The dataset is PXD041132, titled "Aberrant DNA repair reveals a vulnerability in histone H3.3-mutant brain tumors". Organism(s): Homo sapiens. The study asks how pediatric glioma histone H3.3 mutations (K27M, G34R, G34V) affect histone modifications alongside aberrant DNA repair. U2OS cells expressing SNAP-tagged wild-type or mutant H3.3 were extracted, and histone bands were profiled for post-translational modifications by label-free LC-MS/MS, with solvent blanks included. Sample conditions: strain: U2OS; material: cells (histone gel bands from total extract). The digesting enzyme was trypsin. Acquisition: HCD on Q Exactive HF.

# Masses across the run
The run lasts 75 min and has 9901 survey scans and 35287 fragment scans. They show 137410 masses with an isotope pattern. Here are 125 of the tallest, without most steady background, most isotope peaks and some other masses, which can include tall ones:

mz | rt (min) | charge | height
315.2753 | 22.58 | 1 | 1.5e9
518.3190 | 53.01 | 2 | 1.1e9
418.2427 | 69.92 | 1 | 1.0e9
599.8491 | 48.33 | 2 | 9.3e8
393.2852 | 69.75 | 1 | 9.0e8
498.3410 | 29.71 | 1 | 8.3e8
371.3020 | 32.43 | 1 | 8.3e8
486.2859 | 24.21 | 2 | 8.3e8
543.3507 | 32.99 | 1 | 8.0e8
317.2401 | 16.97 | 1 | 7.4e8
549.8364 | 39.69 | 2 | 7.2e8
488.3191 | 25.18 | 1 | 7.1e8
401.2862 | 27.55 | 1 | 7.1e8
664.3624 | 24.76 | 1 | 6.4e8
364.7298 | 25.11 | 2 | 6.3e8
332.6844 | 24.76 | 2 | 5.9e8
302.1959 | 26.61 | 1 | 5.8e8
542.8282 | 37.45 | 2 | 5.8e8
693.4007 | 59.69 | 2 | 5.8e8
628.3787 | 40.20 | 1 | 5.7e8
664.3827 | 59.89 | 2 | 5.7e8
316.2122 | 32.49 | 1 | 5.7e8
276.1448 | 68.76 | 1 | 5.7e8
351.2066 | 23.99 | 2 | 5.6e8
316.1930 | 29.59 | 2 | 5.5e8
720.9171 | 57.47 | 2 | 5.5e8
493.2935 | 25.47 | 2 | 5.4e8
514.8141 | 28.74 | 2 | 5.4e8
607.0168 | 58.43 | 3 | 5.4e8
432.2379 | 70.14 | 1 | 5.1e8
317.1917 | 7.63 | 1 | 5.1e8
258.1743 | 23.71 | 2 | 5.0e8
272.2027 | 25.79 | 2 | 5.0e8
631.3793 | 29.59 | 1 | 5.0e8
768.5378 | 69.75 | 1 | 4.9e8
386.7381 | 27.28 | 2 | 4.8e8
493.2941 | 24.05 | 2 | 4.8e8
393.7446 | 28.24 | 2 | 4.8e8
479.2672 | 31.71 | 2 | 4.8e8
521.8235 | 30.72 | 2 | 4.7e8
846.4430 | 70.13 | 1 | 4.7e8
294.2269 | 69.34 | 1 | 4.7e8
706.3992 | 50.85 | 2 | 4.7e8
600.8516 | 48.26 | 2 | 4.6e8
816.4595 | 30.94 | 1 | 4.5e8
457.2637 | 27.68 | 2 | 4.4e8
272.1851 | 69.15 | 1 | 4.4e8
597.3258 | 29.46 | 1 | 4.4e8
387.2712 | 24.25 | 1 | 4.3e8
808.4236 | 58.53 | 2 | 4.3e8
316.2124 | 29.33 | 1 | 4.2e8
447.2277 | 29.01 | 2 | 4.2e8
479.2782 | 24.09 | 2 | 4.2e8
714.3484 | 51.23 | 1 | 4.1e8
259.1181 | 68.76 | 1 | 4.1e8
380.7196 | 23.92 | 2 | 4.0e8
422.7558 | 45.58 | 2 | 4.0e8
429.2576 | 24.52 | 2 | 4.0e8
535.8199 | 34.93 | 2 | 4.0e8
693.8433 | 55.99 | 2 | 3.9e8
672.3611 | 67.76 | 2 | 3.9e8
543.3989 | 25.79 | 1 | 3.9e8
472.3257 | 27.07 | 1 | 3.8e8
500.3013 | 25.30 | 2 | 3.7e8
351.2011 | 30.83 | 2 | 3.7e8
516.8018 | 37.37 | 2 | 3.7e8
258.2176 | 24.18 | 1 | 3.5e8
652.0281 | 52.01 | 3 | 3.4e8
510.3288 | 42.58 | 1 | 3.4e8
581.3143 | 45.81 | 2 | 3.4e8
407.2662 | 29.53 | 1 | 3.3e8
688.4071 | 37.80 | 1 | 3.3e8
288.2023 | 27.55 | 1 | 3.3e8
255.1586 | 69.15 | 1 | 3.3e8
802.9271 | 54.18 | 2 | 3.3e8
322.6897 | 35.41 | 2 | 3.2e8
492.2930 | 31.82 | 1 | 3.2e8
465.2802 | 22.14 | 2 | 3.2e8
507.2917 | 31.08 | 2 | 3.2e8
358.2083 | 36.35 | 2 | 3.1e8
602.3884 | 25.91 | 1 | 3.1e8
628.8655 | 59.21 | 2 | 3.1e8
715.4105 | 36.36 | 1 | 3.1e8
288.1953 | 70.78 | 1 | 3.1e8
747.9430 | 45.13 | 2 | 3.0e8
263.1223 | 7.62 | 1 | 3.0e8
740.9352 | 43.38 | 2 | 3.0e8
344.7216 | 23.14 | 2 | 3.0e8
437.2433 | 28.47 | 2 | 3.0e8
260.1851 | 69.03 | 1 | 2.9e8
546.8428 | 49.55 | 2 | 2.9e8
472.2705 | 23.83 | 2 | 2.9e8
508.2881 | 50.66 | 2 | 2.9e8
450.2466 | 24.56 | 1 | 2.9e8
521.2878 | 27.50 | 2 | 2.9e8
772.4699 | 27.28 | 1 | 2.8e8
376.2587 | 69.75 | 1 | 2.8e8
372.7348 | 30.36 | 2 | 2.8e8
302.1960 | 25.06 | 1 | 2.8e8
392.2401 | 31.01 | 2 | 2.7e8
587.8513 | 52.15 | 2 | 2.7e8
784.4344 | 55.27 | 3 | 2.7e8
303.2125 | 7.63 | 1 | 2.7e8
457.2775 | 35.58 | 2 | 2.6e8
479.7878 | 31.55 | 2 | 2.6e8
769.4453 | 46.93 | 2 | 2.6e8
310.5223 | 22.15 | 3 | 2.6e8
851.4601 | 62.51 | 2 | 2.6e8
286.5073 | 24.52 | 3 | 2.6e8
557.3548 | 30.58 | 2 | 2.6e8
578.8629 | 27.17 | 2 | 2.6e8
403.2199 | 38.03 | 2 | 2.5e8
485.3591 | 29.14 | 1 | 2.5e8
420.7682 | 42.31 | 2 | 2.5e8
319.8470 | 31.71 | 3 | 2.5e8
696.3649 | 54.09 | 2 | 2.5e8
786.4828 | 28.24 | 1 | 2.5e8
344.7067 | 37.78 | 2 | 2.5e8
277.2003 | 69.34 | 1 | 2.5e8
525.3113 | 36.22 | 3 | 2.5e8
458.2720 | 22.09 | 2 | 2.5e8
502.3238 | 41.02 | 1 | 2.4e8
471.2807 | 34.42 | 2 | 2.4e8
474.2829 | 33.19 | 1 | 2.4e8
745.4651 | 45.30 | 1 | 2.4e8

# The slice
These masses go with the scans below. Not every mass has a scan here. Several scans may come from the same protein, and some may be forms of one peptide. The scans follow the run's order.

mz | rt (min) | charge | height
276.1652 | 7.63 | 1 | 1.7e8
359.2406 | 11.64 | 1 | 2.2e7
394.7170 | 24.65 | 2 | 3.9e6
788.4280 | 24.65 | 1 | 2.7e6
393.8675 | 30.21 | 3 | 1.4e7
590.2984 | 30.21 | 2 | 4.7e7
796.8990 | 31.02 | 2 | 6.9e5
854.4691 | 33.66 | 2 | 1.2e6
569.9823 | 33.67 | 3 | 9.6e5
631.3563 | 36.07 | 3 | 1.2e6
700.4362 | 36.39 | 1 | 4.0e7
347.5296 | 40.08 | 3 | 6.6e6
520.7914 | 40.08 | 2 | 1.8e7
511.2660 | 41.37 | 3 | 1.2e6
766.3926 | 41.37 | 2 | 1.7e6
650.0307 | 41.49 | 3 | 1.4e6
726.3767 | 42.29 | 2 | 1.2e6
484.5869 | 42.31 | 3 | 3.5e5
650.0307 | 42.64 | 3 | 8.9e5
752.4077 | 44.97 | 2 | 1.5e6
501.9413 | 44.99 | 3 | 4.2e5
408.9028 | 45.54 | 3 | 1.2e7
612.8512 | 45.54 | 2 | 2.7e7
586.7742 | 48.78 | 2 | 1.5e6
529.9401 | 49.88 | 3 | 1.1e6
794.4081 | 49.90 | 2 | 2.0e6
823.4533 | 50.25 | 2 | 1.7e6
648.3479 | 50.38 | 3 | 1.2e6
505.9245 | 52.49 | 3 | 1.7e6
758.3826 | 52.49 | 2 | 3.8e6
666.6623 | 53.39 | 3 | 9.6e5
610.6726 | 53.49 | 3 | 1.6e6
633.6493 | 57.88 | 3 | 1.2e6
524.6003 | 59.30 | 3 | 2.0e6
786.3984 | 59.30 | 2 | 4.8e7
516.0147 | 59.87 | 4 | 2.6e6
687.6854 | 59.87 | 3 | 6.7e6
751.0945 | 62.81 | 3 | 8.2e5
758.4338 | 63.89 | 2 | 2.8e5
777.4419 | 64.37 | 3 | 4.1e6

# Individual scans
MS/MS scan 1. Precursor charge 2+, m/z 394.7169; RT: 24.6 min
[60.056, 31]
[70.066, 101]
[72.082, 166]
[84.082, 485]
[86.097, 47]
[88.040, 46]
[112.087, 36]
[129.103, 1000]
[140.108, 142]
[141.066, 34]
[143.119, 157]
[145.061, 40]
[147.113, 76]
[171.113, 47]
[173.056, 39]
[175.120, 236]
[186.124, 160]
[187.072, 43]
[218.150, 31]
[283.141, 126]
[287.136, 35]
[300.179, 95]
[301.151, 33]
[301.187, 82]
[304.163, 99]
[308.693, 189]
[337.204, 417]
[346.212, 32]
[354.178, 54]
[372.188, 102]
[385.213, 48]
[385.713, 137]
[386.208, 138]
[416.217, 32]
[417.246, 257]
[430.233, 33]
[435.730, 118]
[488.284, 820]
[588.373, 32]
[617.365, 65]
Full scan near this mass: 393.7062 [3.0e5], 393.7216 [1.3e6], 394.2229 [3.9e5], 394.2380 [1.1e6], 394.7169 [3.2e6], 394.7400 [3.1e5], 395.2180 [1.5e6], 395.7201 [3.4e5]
Top hit: DGKALER
Estimated probability: 99%
Other candidates: none
From: Protein disulfide-isomerase A3 (PDIA3, P30101)
What each peak is:
488.284 → y4
84.082 → imm(K-NH3)
337.204 → y6 2+
417.246 → y3
175.120 → y1
308.693 → y5 2+
186.124 → int(GK)
386.208 → parent-NH3 2+
385.713 → parent-H2O 2+
283.141 → b3-H2O
372.188 → b4
304.163 → y2
300.179 → y5-NH3 2+
354.178 → b4-H2O
86.097 → imm(L/I)
88.040 → a1
145.061 → a2
173.056 → b2
112.087 → imm(R-NH3)
287.136 → y2-NH3
301.151 → b3

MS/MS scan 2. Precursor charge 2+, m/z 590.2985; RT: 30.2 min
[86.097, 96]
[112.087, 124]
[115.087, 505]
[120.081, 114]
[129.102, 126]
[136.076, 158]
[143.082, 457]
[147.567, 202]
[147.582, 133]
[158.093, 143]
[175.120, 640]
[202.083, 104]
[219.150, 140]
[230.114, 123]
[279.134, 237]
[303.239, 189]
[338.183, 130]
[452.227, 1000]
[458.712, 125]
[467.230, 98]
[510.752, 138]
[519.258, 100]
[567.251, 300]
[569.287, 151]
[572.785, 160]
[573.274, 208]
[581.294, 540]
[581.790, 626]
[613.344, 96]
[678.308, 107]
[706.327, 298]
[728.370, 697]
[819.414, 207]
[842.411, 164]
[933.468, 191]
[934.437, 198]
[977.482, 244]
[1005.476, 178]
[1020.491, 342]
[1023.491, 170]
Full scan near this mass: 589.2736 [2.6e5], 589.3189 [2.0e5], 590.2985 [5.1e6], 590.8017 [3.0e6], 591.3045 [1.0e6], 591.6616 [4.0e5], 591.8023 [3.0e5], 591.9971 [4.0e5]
Top hit: AASNLRDNYR
Estimated probability: 99%
Other candidates: none
From: Protein disulfide-isomerase A3 (PDIA3, P30101)
What each peak is:
452.227 → y3
728.370 → b7
175.120 → y1
581.790 → parent-NH3 2+
581.294 → parent-H2O 2+
115.087 → a2
143.082 → b2
1020.491 → y8-NH3
567.251 → y4
706.327 → y5-NH3
977.482 → a9
819.414 → y6-NH3
1005.476 → b9
842.411 → b8
136.076 → imm(Y)
158.093 → y1-NH3
510.752 → y8-NH3 2+
338.183 → y2
112.087 → imm(R-NH3)
230.114 → b3
202.083 → int(SN)
519.258 → y8 2+
467.230 → y7-NH3 2+
613.344 → b6
86.097 → imm(L/I)

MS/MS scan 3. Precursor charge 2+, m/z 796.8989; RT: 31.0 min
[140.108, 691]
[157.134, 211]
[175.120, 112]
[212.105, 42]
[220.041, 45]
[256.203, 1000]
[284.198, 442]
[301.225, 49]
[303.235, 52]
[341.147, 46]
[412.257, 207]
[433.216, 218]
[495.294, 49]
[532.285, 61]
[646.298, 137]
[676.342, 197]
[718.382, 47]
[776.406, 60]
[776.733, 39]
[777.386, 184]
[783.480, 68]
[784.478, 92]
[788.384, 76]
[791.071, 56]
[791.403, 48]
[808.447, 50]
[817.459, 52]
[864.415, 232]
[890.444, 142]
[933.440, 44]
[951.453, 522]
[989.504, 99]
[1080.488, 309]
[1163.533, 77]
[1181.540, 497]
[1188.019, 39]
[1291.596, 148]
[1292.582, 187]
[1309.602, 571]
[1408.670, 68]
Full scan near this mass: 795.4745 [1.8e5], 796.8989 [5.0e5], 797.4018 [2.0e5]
Top hit: K[+56.0262]VQTESSTGSVGSNR
Estimated probability: 90%
Other candidates: none
From: Protein pelota homolog (PELO, Q9BRX2)
What each peak is:
256.203 → a2
1309.602 → y13
951.453 → y10
1181.540 → y12
284.198 → b2
1080.488 → y11
864.415 → y9
433.216 → y4
157.134 → a1
412.257 → b3
676.342 → y7
1292.582 → y13-NH3
777.386 → y8
1291.596 → y13-H2O
646.298 → y13-H2O 2+
175.120 → y1
1163.533 → y12-H2O
788.384 → parent-NH3 2+
1408.670 → y14
532.285 → y5
495.294 → b4-H2O
933.440 → y10-H2O

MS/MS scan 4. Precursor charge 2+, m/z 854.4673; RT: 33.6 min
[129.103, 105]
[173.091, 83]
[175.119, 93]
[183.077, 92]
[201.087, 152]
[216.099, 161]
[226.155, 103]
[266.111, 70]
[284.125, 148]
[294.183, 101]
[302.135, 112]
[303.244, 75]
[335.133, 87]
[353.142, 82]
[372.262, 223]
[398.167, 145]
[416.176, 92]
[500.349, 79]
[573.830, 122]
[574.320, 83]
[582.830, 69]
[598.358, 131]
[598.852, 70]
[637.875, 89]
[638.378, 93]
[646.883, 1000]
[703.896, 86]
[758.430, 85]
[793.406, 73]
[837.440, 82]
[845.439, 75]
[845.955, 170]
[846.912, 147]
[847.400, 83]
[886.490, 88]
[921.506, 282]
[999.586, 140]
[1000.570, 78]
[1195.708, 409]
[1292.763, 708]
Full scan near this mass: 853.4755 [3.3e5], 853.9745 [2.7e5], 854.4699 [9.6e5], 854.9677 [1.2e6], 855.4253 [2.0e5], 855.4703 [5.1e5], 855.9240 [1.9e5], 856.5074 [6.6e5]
Top hit: EATNPPVIQEEKPKK
Estimated probability: 99%
Other candidates: none
From: Protein disulfide-isomerase A3 (PDIA3, P30101)
What each peak is:
646.883 → y11 2+
1292.763 → y11
1195.708 → y10
372.262 → y3
845.955 → parent-NH3 2+
216.099 → int(TN)
201.087 → b2
284.125 → b3-H2O
398.167 → b4-H2O
999.586 → y8
598.358 → y10 2+
302.135 → b3
129.103 → y1-H2O
226.155 → int(KP)
294.183 → int(PPV)
638.378 → y11-NH3 2+
183.077 → b2-H2O
416.176 → b4
637.875 → y11-H2O 2+
886.490 → y7
703.896 → y12 2+
758.430 → y6
173.091 → a2
500.349 → y4

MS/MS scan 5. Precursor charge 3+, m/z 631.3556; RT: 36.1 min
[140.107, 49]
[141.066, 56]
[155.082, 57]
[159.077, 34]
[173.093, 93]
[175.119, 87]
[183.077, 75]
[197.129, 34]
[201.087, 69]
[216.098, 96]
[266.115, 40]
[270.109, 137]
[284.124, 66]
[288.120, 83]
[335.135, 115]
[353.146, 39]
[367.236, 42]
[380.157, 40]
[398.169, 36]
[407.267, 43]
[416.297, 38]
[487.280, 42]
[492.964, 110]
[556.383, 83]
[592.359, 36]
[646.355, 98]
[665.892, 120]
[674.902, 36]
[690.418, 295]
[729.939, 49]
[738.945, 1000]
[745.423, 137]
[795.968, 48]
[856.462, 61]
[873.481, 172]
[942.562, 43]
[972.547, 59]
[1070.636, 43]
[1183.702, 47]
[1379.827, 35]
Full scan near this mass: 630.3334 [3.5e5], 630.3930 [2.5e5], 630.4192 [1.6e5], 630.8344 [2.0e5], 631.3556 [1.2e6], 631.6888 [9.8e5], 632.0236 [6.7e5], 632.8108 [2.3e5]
Top hit: EATNPPVIQEEKPKK[+56.0262]K
Estimated probability: 45%
Other candidates: EATNPPVIQEEKPK[+56.0262]KK [35%]; EATNPPVIQEEKPKKK[+56.0262] [5%]
From: Protein disulfide-isomerase A3 (PDIA3, P30101)
What each peak is for the leading candidate:
738.945 → y12 2+
690.418 → y11 2+
873.481 → b15 2+
216.098 → int(TN)
173.093 → a2
556.383 → y4
183.077 → b2-H2O
201.087 → b2
284.124 → b3-H2O
729.939 → y12-H2O 2+
795.968 → y13 2+
1183.702 → y9
407.267 → y6 2+
942.562 → y7
1070.636 → y8
398.169 → b4-H2O
592.359 → y9 2+
1379.827 → y11
197.129 → int(PV)

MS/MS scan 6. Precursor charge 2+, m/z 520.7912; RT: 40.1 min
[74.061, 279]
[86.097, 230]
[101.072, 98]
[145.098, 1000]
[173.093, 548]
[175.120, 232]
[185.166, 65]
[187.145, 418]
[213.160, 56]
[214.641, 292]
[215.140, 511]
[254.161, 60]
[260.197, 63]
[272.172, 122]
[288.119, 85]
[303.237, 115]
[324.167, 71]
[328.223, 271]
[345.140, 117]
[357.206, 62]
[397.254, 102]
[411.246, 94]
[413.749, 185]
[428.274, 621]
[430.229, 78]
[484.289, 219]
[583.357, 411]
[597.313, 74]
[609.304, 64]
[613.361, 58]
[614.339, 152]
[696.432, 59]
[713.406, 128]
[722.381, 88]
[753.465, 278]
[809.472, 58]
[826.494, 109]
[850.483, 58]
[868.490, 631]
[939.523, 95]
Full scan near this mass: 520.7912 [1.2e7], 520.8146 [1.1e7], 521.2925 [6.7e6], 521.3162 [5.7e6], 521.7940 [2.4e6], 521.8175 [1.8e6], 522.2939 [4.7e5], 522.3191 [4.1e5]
Top hit: TADGIVSHLK
Estimated probability: 99%
Other candidates: none
From: Protein disulfide-isomerase A3 (PDIA3, P30101)
What each peak is:
145.098 → a2
868.490 → y8
173.093 → b2
583.357 → y5
74.061 → a1
753.465 → y7
86.097 → imm(L/I)
484.289 → y4
345.140 → b4
397.254 → y3
939.523 → y9
288.119 → b3
324.167 → int(VSH)
185.166 → int(IV-CO)
260.197 → y2
850.483 → y8-H2O
213.160 → int(IV)
Looks chimeric with: TLLVADPRR, 2+, precursor 520.81. Ions: y1 175.120, b2 215.140, b3 328.223, y3 428.274, y5 614.339, y6 713.406, y7 826.494

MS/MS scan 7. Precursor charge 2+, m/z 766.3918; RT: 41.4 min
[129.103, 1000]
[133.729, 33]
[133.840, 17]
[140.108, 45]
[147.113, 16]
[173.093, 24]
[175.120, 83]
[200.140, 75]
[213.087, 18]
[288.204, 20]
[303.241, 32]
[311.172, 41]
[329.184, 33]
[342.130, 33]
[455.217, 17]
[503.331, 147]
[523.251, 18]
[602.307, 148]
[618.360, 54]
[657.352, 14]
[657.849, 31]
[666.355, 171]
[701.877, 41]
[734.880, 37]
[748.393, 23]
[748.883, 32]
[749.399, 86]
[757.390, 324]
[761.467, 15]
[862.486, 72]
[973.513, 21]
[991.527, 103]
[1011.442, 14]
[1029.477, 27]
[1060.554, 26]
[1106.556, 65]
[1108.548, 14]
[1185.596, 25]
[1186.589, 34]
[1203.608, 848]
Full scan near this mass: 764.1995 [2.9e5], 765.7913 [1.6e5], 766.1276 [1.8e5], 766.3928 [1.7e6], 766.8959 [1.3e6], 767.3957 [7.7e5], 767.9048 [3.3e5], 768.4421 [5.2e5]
Top hit: EAKPDELMDSKLR
Estimated probability: 99%
Other candidates: none
From: Vesicle-associated membrane protein-associated protein A (VAPA, Q9P0L0)
What each peak is:
1203.608 → y10
757.390 → parent-H2O 2+
666.355 → y11 2+
602.307 → y10 2+
503.331 → y4
991.527 → y8
749.399 → y6
175.120 → y1
200.140 → int(AK)
862.486 → y7
1106.556 → y9
618.360 → y5
311.172 → b3-H2O
701.877 → y12 2+
1186.589 → y10-NH3
342.130 → int(PDE)
329.184 → b3
657.849 → y11-NH3 2+
1185.596 → y10-H2O
173.093 → a2
973.513 → y8-H2O
288.204 → y2
213.087 → int(PD)
523.251 → b5-H2O
455.217 → int(PDEL)
1011.442 → b9-H2O
657.352 → y11-H2O 2+

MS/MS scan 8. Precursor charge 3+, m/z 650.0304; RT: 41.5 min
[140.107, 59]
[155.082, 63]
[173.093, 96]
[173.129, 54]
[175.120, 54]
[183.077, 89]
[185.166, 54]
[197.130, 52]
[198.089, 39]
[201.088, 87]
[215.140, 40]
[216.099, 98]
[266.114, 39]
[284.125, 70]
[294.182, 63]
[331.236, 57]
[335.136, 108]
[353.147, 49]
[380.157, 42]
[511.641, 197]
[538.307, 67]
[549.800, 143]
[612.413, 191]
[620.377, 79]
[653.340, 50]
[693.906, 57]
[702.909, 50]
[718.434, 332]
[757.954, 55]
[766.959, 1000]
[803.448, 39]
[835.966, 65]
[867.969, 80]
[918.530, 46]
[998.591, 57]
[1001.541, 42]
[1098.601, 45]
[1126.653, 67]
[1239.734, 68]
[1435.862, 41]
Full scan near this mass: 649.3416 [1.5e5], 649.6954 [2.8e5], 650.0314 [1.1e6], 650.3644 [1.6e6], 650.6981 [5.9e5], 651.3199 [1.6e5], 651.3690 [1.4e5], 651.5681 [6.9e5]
Against scan 4, this peptide measures about 240.15 Da heavier. Shared peaks include scan 4's b2. Shifted by that mass: scan 4's y3 to 612.413 (y4 here), y6 to 998.591 (y7 here), y7 to 1126.653 (y8 here), y8 to 1239.734 (y9 here), y10 to 1435.862 (y11 here).
Top hit: EATNPPVIQEEKPK[+56.0262]K[+56.0262]K
Estimated probability: 85%
Other candidates: none
From: Protein disulfide-isomerase A3 (PDIA3, P30101)
What each peak is:
766.959 → y12 2+
718.434 → y11 2+
612.413 → y4
216.099 → int(TN)
173.093 → a2
183.077 → b2-H2O
201.088 → b2
620.377 → y9 2+
284.125 → b3-H2O
1239.734 → y9
1126.653 → y8
294.182 → int(PPV)
998.591 → y7
331.236 → y2
757.954 → y12-H2O 2+
197.130 → int(PV)
1435.862 → y11
198.089 → int(TN-H2O)

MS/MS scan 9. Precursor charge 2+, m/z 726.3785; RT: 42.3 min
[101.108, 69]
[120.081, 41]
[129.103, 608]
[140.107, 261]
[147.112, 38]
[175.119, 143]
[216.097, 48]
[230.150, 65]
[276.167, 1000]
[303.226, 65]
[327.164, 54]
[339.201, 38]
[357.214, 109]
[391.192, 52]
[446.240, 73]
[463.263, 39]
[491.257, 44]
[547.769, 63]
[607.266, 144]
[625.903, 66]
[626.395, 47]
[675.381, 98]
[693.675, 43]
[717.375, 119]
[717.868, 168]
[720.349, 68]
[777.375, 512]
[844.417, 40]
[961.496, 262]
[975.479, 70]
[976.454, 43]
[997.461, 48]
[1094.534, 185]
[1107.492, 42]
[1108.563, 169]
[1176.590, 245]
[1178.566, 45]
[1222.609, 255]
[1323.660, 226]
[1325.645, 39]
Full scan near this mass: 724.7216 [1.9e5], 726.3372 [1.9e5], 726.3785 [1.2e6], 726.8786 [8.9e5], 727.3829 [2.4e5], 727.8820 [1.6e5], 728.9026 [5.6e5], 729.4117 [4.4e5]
Top hit: KTNFK[+56.0262]GLSEDTR
Estimated probability: 90%
Other candidates: none
From: PHD finger protein 6 (PHF6, Q8IWS0)
What each peak is:
276.167 → y2
777.375 → y7
961.496 → y8
1222.609 → y10
1176.590 → b10
1323.660 → y11
1108.563 → y9
717.868 → parent-NH3 2+
607.266 → y5
175.119 → y1
717.375 → parent-H2O 2+
675.381 → b5
446.240 → int(NFK[+56.0262])
101.108 → a1
720.349 → y6
230.150 → b2
327.164 → b3-NH3
391.192 → y3
216.097 → int(TN)
491.257 → b4
120.081 → imm(F)
463.263 → a4

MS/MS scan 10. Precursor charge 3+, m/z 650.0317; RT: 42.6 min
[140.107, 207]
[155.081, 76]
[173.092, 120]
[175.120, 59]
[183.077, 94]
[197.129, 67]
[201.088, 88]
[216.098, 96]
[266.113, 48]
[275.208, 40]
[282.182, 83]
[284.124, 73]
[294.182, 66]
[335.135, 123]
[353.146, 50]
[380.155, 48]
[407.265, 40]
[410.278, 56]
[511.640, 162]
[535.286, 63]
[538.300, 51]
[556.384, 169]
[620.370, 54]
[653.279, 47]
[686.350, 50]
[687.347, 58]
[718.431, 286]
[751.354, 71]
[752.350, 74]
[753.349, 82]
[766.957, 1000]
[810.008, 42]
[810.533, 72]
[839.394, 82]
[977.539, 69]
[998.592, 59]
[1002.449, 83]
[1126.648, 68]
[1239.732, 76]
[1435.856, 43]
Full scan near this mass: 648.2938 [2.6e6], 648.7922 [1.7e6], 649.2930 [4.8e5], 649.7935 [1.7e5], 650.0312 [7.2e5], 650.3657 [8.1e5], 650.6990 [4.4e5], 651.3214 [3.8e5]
The same precursor as scan 8. A modification may sit on another residue here, which would move the fragments between the two sites. Shared peaks include scan 8's b2, y7, y8, y9, y9 2+, y11, y11 2+ and y12 2+.
Top hit: EATNPPVIQEEK[+56.0262]PK[+56.0262]KK
Estimated probability: 80%
Other candidates: EATNPPVIQEEK[+56.0262]PKK[+56.0262]K [5%]
From: Protein disulfide-isomerase A3 (PDIA3, P30101)
What each peak is for the leading candidate:
766.957 → y12 2+
718.431 → y11 2+
556.384 → y4
173.092 → a2
216.098 → int(TN)
183.077 → b2-H2O
201.088 → b2
282.182 → int(K[+56.0262]P)
1239.732 → y9
284.124 → b3-H2O
1126.648 → y8
197.129 → int(PV)
294.182 → int(PPV)
998.592 → y7
410.278 → int(PK[+56.0262]K)
620.370 → y9 2+
1435.856 → y11
275.208 → y2
407.265 → int(PPVI)

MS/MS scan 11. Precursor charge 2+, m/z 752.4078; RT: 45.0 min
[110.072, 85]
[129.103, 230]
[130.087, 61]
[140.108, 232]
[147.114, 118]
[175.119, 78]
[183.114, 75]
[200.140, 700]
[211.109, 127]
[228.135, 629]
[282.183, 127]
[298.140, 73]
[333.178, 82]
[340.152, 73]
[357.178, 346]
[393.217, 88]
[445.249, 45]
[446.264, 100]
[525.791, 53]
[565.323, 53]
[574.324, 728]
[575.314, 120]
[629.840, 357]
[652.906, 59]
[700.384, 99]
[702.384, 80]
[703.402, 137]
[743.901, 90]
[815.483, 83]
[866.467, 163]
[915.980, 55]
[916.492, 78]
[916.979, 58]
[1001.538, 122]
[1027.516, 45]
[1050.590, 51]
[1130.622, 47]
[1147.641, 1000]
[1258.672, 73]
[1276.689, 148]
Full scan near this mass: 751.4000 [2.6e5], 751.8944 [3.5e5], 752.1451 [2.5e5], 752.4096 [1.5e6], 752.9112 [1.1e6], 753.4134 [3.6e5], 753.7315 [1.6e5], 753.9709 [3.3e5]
Top hit: NLEPK[+56.0262]YKELGEK
Estimated probability: 90%
Other candidates: none
From: Protein disulfide-isomerase A3 (PDIA3, P30101)
What each peak is:
1147.641 → y9
574.324 → y9 2+
200.140 → a2
228.135 → b2
629.840 → y10-H2O 2+
357.178 → b3
129.103 → y1-H2O
866.467 → y7
1276.689 → y10
703.402 → y6
211.109 → b2-NH3
282.183 → int(PK[+56.0262])
147.114 → y1
446.264 → y4
743.901 → parent-NH3 2+
333.178 → y3
702.384 → int(PK[+56.0262]YKE)
1258.672 → y10-H2O
340.152 → b3-NH3
130.087 → y1-NH3
565.323 → y9-H2O 2+
525.791 → y8 2+
1050.590 → y8
1130.622 → y9-NH3
445.249 → int(PK[+56.0262]Y)

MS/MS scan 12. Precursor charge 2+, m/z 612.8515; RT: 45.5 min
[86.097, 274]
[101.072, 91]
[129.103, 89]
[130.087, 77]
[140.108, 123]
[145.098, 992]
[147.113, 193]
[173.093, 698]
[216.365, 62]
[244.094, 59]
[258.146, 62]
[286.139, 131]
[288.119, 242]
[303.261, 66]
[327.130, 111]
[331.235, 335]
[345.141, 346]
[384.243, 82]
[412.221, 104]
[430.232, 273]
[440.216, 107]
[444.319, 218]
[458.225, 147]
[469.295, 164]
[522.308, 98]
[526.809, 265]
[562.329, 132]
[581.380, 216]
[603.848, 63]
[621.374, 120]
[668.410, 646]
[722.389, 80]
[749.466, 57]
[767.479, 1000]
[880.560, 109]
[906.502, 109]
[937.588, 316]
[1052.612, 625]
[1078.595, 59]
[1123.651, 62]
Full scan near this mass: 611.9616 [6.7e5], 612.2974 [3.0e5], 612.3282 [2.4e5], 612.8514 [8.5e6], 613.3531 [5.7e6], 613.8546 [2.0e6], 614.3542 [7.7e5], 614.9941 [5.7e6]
Against scan 6, this peptide measures about 184.12 Da heavier. Recurring here: scan 6's b2, b3 and b4. Moved by the same mass: scan 6's y2 to 444.319 (y3 here), y3 to 581.380 (y4 here), y4 to 668.410 (y5 here), y5 to 767.479 (y6 here), y7 to 937.588 (y8 here).
Top hit: TADGIVSHLK[+56.0262]K
Estimated probability: 90%
Other candidates: none
From: Protein disulfide-isomerase A3 (PDIA3, P30101)
What each peak is:
767.479 → y6
145.098 → a2
173.093 → b2
668.410 → y5
1052.612 → y9
345.141 → b4
331.235 → y2
937.588 → y8
86.097 → imm(L/I)
430.232 → a5
526.809 → y9 2+
288.119 → b3
444.319 → y3
581.380 → y4
147.113 → y1
469.295 → y8 2+
458.225 → b5
562.329 → y10 2+
286.139 → int(DGI)
327.130 → b4-H2O
880.560 → y7
440.216 → b5-H2O
522.308 → int(SHLK[+56.0262])
129.103 → y1-H2O
384.243 → y6 2+
130.087 → y1-NH3
603.848 → parent-H2O 2+
1123.651 → y10
1078.595 → b10
244.094 → int(ADG)
749.466 → y6-H2O

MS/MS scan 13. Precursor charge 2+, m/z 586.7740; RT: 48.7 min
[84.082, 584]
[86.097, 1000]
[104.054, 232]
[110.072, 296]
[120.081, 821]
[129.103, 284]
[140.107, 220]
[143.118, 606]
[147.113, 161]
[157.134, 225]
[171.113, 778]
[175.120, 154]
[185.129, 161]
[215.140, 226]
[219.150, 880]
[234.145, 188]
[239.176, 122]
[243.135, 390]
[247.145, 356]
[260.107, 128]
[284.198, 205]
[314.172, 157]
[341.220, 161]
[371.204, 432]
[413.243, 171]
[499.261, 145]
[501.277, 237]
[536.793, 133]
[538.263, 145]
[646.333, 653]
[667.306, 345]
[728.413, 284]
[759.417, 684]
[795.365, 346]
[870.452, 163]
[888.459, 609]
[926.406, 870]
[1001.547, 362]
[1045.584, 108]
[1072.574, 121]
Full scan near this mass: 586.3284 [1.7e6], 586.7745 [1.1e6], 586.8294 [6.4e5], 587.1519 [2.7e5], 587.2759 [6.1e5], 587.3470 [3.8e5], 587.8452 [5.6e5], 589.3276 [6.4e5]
Top hit: FVMQEEFSR
Estimated probability: 99%
Other candidates: none
From: Protein disulfide-isomerase A3 (PDIA3, P30101)
What each peak is:
219.150 → a2
926.406 → y7
120.081 → imm(F)
247.145 → b2
795.365 → y6
667.306 → y5
104.054 → imm(M)
175.120 → y1
538.263 → y4

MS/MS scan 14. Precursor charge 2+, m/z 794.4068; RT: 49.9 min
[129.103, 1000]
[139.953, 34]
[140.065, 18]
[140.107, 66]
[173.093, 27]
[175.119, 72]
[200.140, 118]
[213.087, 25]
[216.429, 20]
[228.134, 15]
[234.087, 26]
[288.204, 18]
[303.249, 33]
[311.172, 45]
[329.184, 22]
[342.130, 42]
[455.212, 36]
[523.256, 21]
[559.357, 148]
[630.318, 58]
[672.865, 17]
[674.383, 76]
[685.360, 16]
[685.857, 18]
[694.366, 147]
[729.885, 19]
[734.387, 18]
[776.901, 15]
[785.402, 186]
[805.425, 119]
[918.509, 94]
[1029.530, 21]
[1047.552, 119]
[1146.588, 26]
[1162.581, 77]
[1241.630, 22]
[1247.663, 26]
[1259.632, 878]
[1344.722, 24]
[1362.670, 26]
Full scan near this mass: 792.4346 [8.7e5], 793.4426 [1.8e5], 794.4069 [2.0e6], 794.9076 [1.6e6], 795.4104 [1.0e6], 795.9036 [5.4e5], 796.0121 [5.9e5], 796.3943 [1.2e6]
Against scan 7, the neutral mass is about 56.03 Da heavier. Recurring here: scan 7's b3, y1 and y2. Moved by the same mass: that scan's y4 to 559.357, y5 to 674.383, y6 to 805.425, y7 to 918.509, y8 to 1047.552.
Top hit: EAKPDELMDSK[+56.0262]LR
Estimated probability: 85%
Other candidates: none
From: Vesicle-associated membrane protein-associated protein A (VAPA, Q9P0L0)
What each peak is:
1259.632 → y10
785.402 → parent-H2O 2+
559.357 → y4
694.366 → y11 2+
805.425 → y6
1047.552 → y8
200.140 → int(AK)
918.509 → y7
1162.581 → y9
674.383 → y5
175.119 → y1
630.318 → y10 2+
311.172 → b3-H2O
342.130 → int(PDE)
455.212 → int(PDEL)
173.093 → a2
213.087 → int(PD)
1241.630 → y10-H2O
329.184 → b3
523.256 → b5-H2O
729.885 → y12 2+
288.204 → y2
685.857 → y11-NH3 2+
685.360 → y11-H2O 2+

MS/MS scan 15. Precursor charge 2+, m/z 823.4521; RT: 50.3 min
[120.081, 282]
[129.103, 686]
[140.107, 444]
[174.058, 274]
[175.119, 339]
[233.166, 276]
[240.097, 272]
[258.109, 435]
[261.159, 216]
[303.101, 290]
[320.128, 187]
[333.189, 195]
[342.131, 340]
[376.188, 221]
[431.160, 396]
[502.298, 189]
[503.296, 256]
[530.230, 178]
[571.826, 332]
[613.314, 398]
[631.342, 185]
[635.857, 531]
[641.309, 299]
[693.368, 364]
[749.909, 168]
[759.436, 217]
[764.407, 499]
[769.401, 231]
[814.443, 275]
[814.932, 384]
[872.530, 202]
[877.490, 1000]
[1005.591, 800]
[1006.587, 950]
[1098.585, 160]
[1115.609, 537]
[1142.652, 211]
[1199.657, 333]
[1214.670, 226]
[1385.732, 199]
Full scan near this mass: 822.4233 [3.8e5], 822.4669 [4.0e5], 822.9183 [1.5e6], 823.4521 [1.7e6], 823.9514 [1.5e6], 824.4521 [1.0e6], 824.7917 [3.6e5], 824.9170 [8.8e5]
Top hit: FLDAGHKLNFAVASR
Estimated probability: 90%
Other candidates: none
From: Protein disulfide-isomerase A3 (PDIA3, P30101)
What each peak is:
877.490 → y8
1006.587 → y9 iso1
1005.591 → y9
635.857 → y12 2+
764.407 → y7
613.314 → a6
814.932 → parent-NH3 2+
693.368 → y13 2+
175.119 → y1
1199.657 → y11
571.826 → y10 2+
641.309 → b6
120.081 → imm(F)
233.166 → a2
814.443 → parent-H2O 2+
503.296 → y5
769.401 → b7
376.188 → b3
261.159 → b2
1142.652 → y10
1385.732 → y13
333.189 → y3
749.909 → y14 2+

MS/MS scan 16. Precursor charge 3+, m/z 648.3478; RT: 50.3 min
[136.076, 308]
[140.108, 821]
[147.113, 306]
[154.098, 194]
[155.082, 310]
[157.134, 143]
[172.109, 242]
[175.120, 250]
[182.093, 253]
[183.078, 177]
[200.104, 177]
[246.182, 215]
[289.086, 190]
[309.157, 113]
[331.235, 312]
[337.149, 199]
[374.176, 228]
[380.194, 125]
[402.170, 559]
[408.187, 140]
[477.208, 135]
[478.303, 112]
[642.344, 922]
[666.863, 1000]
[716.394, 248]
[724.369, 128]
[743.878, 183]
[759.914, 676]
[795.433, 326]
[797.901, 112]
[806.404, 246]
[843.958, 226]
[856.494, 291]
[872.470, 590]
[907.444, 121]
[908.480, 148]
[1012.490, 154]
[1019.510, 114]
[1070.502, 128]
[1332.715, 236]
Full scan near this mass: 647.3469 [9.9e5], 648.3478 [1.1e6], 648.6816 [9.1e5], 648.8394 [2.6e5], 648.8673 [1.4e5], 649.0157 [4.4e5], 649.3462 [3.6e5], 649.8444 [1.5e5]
Top hit: QAGPASVPLRTEEEFK[+56.0262]K
Estimated probability: 80%
Other candidates: QAGPASVPLRTEEEFKK[+56.0262] [5%]
From: Protein disulfide-isomerase A3 (PDIA3, P30101)
What each peak is for the leading candidate:
666.863 → y10 2+
642.344 → parent-H2O 3+
759.914 → y12 2+
872.470 → y15 2+
795.433 → y13 2+
331.235 → y2
155.082 → int(GP)
147.113 → y1
182.093 → b2-H2O
716.394 → y11 2+
172.109 → a2
1332.715 → y10
843.958 → y14 2+
337.149 → b4-NH3
183.078 → b2-NH3
200.104 → b2
408.187 → b5-NH3
724.369 → b14-H2O 2+
478.303 → y3
797.901 → b15-H2O 2+

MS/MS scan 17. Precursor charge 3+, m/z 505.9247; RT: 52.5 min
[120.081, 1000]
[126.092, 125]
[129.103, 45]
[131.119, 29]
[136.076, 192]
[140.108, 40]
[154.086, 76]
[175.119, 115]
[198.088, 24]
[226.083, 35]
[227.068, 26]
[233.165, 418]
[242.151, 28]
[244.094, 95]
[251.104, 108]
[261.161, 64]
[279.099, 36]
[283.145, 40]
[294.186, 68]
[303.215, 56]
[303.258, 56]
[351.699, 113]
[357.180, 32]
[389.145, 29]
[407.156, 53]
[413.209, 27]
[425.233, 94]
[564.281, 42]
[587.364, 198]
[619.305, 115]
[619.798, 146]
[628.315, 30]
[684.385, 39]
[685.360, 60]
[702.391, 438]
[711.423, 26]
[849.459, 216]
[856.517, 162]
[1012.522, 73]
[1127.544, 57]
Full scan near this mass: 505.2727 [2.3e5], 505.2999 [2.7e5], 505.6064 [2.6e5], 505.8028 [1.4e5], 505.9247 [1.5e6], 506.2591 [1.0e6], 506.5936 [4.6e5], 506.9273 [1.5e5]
Top hit: FLQDYFDGNLKR
Estimated probability: 99%
Other candidates: none
From: Protein disulfide-isomerase A3 (PDIA3, P30101)
What each peak is:
120.081 → imm(F)
702.391 → y6
233.165 → a2
849.459 → y7
587.364 → y5
136.076 → imm(Y)
619.798 → y10-NH3 2+
175.119 → y1
619.305 → y10-H2O 2+
351.699 → y6 2+
251.104 → int(DY-CO)
244.094 → int(QD)
425.233 → y7 2+
1012.522 → y8
294.186 → y5 2+
261.161 → b2
685.360 → y6-NH3
1127.544 → y9
303.215 → y2
407.156 → int(QDY)
564.281 → y9 2+
684.385 → y6-H2O
279.099 → int(DY)
357.180 → int(LQD)
242.151 → int(LQ)

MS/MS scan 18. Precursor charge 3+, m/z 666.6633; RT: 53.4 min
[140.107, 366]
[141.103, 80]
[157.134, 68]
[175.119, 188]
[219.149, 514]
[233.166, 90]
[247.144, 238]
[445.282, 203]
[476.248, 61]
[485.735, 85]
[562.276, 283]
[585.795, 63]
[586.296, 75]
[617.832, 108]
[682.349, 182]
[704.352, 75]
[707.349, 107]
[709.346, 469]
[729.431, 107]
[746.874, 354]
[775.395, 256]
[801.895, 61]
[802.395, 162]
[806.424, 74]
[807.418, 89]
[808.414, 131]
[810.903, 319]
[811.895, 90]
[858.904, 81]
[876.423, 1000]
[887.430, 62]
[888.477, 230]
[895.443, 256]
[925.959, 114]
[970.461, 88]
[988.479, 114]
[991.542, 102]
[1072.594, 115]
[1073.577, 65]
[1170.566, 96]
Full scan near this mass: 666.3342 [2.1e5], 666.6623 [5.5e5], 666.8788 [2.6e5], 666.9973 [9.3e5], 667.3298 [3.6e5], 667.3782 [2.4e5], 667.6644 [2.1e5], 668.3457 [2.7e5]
Top hit: FVMQEEFSRDGK[+56.0262]ALER
Estimated probability: 75%
Other candidates: none
From: Protein disulfide-isomerase A3 (PDIA3, P30101), if the peptide is right
What each peak is:
876.423 → y14 2+
219.149 → a2
746.874 → y12 2+
810.903 → y13 2+
247.144 → b2
175.119 → y1
682.349 → y11 2+
802.395 → y13-NH3 2+
925.959 → y15 2+
617.832 → y10 2+
729.431 → y6
801.895 → y13-H2O 2+

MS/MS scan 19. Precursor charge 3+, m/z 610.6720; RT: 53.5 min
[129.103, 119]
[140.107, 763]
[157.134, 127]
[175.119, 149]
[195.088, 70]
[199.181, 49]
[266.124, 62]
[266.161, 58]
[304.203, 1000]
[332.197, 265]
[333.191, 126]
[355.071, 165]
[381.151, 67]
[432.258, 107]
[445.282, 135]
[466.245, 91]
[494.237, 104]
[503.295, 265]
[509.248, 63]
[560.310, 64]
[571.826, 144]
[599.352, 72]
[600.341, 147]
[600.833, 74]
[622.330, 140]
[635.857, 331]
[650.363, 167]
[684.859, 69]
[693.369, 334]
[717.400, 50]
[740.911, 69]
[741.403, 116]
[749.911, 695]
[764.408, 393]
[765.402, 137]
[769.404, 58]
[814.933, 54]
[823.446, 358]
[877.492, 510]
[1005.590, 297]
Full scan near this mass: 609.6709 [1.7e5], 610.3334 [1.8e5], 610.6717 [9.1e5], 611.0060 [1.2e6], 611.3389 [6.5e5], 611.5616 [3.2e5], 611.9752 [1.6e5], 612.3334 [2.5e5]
Relative to scan 15, this peptide measures about 184.10 Da heavier. The peaks in common include scan 15's y5, y7, y8, y9, y10 2+, y12 2+, y13 2+ and y14 2+.
Top hit: K[+56.0262]FLDAGHKLNFAVASR
Estimated probability: 85%
Other candidates: none
From: Protein disulfide-isomerase A3 (PDIA3, P30101)
What each peak is:
304.203 → a2
749.911 → y14 2+
877.492 → y8
764.408 → y7
823.446 → y15 2+
693.369 → y13 2+
635.857 → y12 2+
1005.590 → y9
503.295 → y5
332.197 → b2
650.363 → y6
175.119 → y1
600.341 → y11 2+
571.826 → y10 2+
445.282 → b3
157.134 → a1
333.191 → y3
741.403 → y14-NH3 2+
432.258 → y4
195.088 → int(GH)
684.859 → y13-NH3 2+
381.151 → int(DAGH)
560.310 → b4
266.124 → int(AGH)
266.161 → int(HK)
814.933 → y15-NH3 2+

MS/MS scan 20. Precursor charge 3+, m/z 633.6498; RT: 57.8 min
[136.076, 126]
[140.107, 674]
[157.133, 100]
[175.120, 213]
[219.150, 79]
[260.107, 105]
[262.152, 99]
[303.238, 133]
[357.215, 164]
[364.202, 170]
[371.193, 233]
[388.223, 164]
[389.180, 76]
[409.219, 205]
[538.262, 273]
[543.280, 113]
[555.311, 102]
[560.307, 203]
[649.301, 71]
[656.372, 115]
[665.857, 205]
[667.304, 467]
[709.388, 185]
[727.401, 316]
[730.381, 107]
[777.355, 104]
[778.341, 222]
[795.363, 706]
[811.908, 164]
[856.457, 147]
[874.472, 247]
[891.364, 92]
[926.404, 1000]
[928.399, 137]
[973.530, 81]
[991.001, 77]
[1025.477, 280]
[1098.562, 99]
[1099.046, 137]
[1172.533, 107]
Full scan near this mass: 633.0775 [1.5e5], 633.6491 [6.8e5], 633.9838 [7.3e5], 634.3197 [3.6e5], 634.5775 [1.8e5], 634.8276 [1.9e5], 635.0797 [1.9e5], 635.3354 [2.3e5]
Compared with scan 13, this peptide measures about 726.39 Da heavier. Recurring here: that scan's y1, y4, y5, y6 and y7. Shifted by that mass: scan 13's b2 to 973.530 (b8 here).
Top hit: TAK[+56.0262]GEK[+56.0262]FVMQEEFSR
Estimated probability: 80%
Other candidates: none
From: Protein disulfide-isomerase A3 (PDIA3, P30101), if the peptide is right
What each peak is:
926.404 → y7
795.363 → y6
667.304 → y5
727.401 → b6
1025.477 → y8
538.262 → y4
874.472 → b7
371.193 → int(K[+56.0262]GE)
778.341 → y6-NH3
175.120 → y1
409.219 → y3
560.307 → int(EK[+56.0262]FV)
709.388 → b6-H2O
364.202 → b6 2+
357.215 → b3
856.457 → b7-H2O
543.280 → b5
1172.533 → y9
260.107 → int(MQ)
777.355 → y6-H2O
555.311 → int(K[+56.0262]GEK[+56.0262])
262.152 → y2
973.530 → b8
389.180 → y6-H2O 2+
649.301 → y5-H2O

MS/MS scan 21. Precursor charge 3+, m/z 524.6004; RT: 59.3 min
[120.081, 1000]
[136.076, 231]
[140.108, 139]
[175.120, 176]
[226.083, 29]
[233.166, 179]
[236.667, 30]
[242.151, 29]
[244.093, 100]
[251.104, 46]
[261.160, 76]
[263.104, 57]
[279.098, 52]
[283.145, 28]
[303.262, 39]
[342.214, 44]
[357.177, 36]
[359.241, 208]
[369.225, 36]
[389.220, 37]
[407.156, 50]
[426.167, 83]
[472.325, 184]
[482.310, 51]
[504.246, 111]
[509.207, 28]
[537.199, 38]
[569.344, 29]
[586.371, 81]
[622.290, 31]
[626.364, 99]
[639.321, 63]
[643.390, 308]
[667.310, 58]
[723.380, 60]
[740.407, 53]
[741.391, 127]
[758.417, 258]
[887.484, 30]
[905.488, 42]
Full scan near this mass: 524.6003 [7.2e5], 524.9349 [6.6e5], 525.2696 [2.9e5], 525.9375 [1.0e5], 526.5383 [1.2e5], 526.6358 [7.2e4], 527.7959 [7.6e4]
Relative to scan 17, this peptide measures about 56.03 Da heavier. Shared peaks include that scan's b2 and y1. Moved by the same mass: that scan's y2 to 359.241, y5 to 643.390, y6 to 758.417, y7 to 905.488.
Top hit: FLQDYFDGNLK[+56.0262]R
Estimated probability: 90%
Other candidates: none
From: Protein disulfide-isomerase A3 (PDIA3, P30101)
What each peak is:
120.081 → imm(F)
643.390 → y5
758.417 → y6
136.076 → imm(Y)
359.241 → y2
472.325 → y3
233.166 → a2
175.120 → y1
741.391 → y6-NH3
504.246 → b4
244.093 → int(QD)
626.364 → y5-NH3
426.167 → int(DYF)
586.371 → y4
261.160 → b2
667.310 → b5
263.104 → int(FD)
740.407 → y6-H2O
279.098 → int(DY)
407.156 → int(QDY)
251.104 → int(DY-CO)
342.214 → y2-NH3
905.488 → y7
389.220 → b3
357.177 → int(LQD)
236.667 → y3 2+
887.484 → y7-H2O
569.344 → y4-NH3
242.151 → int(LQ)

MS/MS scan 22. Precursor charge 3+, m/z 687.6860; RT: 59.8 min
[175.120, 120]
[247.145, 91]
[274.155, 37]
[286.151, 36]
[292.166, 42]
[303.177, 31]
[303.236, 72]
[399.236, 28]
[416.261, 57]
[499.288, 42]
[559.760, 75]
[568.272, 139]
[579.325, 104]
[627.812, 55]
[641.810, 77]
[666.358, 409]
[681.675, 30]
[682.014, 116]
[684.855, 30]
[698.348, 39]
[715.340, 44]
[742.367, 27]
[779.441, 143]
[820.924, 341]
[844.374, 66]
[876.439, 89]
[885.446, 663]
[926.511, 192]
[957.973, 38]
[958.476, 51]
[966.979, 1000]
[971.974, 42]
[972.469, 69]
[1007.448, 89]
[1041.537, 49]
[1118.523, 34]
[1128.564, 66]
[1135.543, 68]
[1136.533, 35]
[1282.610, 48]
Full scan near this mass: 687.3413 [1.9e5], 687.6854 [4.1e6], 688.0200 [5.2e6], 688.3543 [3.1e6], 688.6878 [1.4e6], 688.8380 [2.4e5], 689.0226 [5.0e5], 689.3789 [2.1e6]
Top hit: KYEGGRELSDFISYLQR
Estimated probability: 99%
Other candidates: none
From: Protein disulfide-isomerase A3 (PDIA3, P30101)
What each peak is:
966.979 → y16 2+
885.446 → y15 2+
666.358 → y5
820.924 → y14 2+
926.511 → y7
779.441 → y6
568.272 → b10 2+
175.120 → y1
682.014 → parent-NH3 3+
579.325 → y4
876.439 → y15-H2O 2+
641.810 → b11 2+
559.760 → b10-NH3 2+
1135.543 → b10
1128.564 → y9
416.261 → y3
958.476 → y16-NH3 2+
1041.537 → y8
1282.610 → b11
292.166 → b2
698.348 → b12 2+
957.973 → y16-H2O 2+
274.155 → b2-H2O
286.151 → y2-NH3
1118.523 → b10-NH3
303.177 → y2
681.675 → parent-H2O 3+
399.236 → y3-NH3

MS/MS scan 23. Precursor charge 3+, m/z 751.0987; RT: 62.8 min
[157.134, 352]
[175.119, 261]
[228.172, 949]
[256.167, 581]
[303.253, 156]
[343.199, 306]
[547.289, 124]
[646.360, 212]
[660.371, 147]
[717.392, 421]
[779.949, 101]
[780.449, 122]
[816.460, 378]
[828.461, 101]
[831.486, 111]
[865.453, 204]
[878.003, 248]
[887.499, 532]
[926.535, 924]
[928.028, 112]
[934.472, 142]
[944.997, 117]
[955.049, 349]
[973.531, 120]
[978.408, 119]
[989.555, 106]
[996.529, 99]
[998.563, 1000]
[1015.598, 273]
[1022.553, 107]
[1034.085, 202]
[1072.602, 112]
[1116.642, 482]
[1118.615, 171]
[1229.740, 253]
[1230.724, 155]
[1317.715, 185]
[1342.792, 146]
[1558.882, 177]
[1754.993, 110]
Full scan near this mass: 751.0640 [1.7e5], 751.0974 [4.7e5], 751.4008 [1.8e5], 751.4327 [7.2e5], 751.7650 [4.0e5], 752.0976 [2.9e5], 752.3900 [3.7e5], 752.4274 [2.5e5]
Top hit: none found

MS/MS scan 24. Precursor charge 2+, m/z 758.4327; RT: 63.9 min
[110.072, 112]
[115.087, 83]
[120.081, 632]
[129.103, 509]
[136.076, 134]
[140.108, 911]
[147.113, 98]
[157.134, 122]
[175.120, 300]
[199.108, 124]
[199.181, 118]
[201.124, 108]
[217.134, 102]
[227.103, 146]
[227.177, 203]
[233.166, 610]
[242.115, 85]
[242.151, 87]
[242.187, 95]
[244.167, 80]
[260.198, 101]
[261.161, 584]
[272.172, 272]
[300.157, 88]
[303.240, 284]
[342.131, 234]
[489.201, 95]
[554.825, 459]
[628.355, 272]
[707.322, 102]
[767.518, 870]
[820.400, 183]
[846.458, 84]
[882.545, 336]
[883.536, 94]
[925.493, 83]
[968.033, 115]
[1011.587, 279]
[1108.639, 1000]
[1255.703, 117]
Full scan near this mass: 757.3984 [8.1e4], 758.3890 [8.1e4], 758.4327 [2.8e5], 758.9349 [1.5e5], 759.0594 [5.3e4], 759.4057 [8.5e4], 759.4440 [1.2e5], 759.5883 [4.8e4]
Top hit: LFFPEDPVK[+56.0262]IVR
Estimated probability: 85%
Other candidates: none
From: 5-phosphohydroxy-L-lysine phospho-lyase (PHYKPL, Q8IUZ5)
What each peak is:
1108.639 → y9
767.518 → y6
120.081 → imm(F)
233.166 → a2
261.161 → b2
554.825 → y9 2+
882.545 → y7
175.120 → y1
1011.587 → y8
628.355 → y10 2+
342.131 → int(PED)
227.103 → int(PE)
199.108 → int(PE-CO)
1255.703 → y10
489.201 → int(FPED)

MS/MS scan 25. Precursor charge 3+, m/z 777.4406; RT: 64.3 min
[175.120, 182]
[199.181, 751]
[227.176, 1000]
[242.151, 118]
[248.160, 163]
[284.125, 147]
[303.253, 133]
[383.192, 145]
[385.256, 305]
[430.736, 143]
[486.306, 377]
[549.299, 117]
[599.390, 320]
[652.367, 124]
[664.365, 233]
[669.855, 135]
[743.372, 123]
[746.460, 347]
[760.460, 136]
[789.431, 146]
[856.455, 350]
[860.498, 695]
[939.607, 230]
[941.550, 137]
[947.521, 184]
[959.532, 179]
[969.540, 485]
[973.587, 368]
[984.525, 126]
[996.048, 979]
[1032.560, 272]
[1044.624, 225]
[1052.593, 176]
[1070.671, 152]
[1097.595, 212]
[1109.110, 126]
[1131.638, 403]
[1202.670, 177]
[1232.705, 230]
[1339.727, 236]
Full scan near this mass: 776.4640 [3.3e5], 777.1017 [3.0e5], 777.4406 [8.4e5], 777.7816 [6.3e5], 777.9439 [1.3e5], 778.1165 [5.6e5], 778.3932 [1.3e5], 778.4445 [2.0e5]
Top hit: none found

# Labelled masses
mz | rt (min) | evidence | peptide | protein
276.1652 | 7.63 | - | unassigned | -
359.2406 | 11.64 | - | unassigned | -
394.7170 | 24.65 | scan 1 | DGKALER | PDIA3
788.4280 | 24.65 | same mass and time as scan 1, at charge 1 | DGKALER | PDIA3
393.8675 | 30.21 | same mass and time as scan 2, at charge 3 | AASNLRDNYR | PDIA3
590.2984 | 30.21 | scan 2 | AASNLRDNYR | PDIA3
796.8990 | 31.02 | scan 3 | K[+56.0262]VQTESSTGSVGSNR | PELO
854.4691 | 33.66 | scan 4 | EATNPPVIQEEKPKK | PDIA3
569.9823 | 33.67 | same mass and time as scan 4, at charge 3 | EATNPPVIQEEKPKK | PDIA3
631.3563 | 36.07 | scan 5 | EATNPPVIQEEKPKK[+56.0262]K (site uncertain) | PDIA3
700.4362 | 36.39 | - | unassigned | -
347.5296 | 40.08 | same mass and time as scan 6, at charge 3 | TADGIVSHLK | PDIA3
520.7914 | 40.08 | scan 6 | TADGIVSHLK | PDIA3
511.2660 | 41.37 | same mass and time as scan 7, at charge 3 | EAKPDELMDSKLR | VAPA
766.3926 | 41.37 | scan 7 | EAKPDELMDSKLR | VAPA
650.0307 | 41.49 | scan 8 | EATNPPVIQEEKPK[+56.0262]K[+56.0262]K | PDIA3
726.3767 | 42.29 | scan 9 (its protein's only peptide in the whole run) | KTNFK[+56.0262]GLSEDTR | PHF6 (rests on one peptide)
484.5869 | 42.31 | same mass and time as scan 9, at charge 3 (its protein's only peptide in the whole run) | KTNFK[+56.0262]GLSEDTR | PHF6 (rests on one peptide)
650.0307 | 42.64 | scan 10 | EATNPPVIQEEK[+56.0262]PK[+56.0262]KK (site uncertain) | PDIA3
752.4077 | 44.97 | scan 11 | NLEPK[+56.0262]YKELGEK | PDIA3
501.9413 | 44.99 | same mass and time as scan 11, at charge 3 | NLEPK[+56.0262]YKELGEK | PDIA3
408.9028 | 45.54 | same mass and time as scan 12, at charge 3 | TADGIVSHLK[+56.0262]K | PDIA3
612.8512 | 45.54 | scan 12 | TADGIVSHLK[+56.0262]K | PDIA3
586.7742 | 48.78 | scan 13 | FVMQEEFSR | PDIA3
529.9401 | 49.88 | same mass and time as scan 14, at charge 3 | EAKPDELMDSK[+56.0262]LR | VAPA
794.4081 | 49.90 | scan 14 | EAKPDELMDSK[+56.0262]LR | VAPA
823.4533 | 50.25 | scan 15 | FLDAGHKLNFAVASR | PDIA3
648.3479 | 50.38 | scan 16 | QAGPASVPLRTEEEFK[+56.0262]K (site uncertain) | PDIA3
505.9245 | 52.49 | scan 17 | FLQDYFDGNLKR | PDIA3
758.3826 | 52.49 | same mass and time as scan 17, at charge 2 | FLQDYFDGNLKR | PDIA3
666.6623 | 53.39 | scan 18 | FVMQEEFSRDGK[+56.0262]ALER (uncertain) | PDIA3, if the peptide is right
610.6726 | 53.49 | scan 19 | K[+56.0262]FLDAGHKLNFAVASR | PDIA3
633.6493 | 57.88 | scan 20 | TAK[+56.0262]GEK[+56.0262]FVMQEEFSR (uncertain) | PDIA3, if the peptide is right
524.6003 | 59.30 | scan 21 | FLQDYFDGNLK[+56.0262]R | PDIA3
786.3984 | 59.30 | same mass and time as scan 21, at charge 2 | FLQDYFDGNLK[+56.0262]R | PDIA3
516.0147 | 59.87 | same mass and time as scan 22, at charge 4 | KYEGGRELSDFISYLQR | PDIA3
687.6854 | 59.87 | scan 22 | KYEGGRELSDFISYLQR | PDIA3
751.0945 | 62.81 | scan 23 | unassigned | -
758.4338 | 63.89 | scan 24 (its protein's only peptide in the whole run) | LFFPEDPVK[+56.0262]IVR | PHYKPL (rests on one peptide)
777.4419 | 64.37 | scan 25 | unassigned | -

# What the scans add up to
- Scans 1, 2, 4, 5, 6, 8, 10, 11, 12, 13, 15, 16, 17, 19, 21 and 22: 13 peptides of Protein disulfide-isomerase A3 (PDIA3, P30101). These scans cover residues 120-147, 174-183, 289-304, 336-363, 411-422 and 466-498 of its 505 residues. Scans 18 and 20 may belong here too.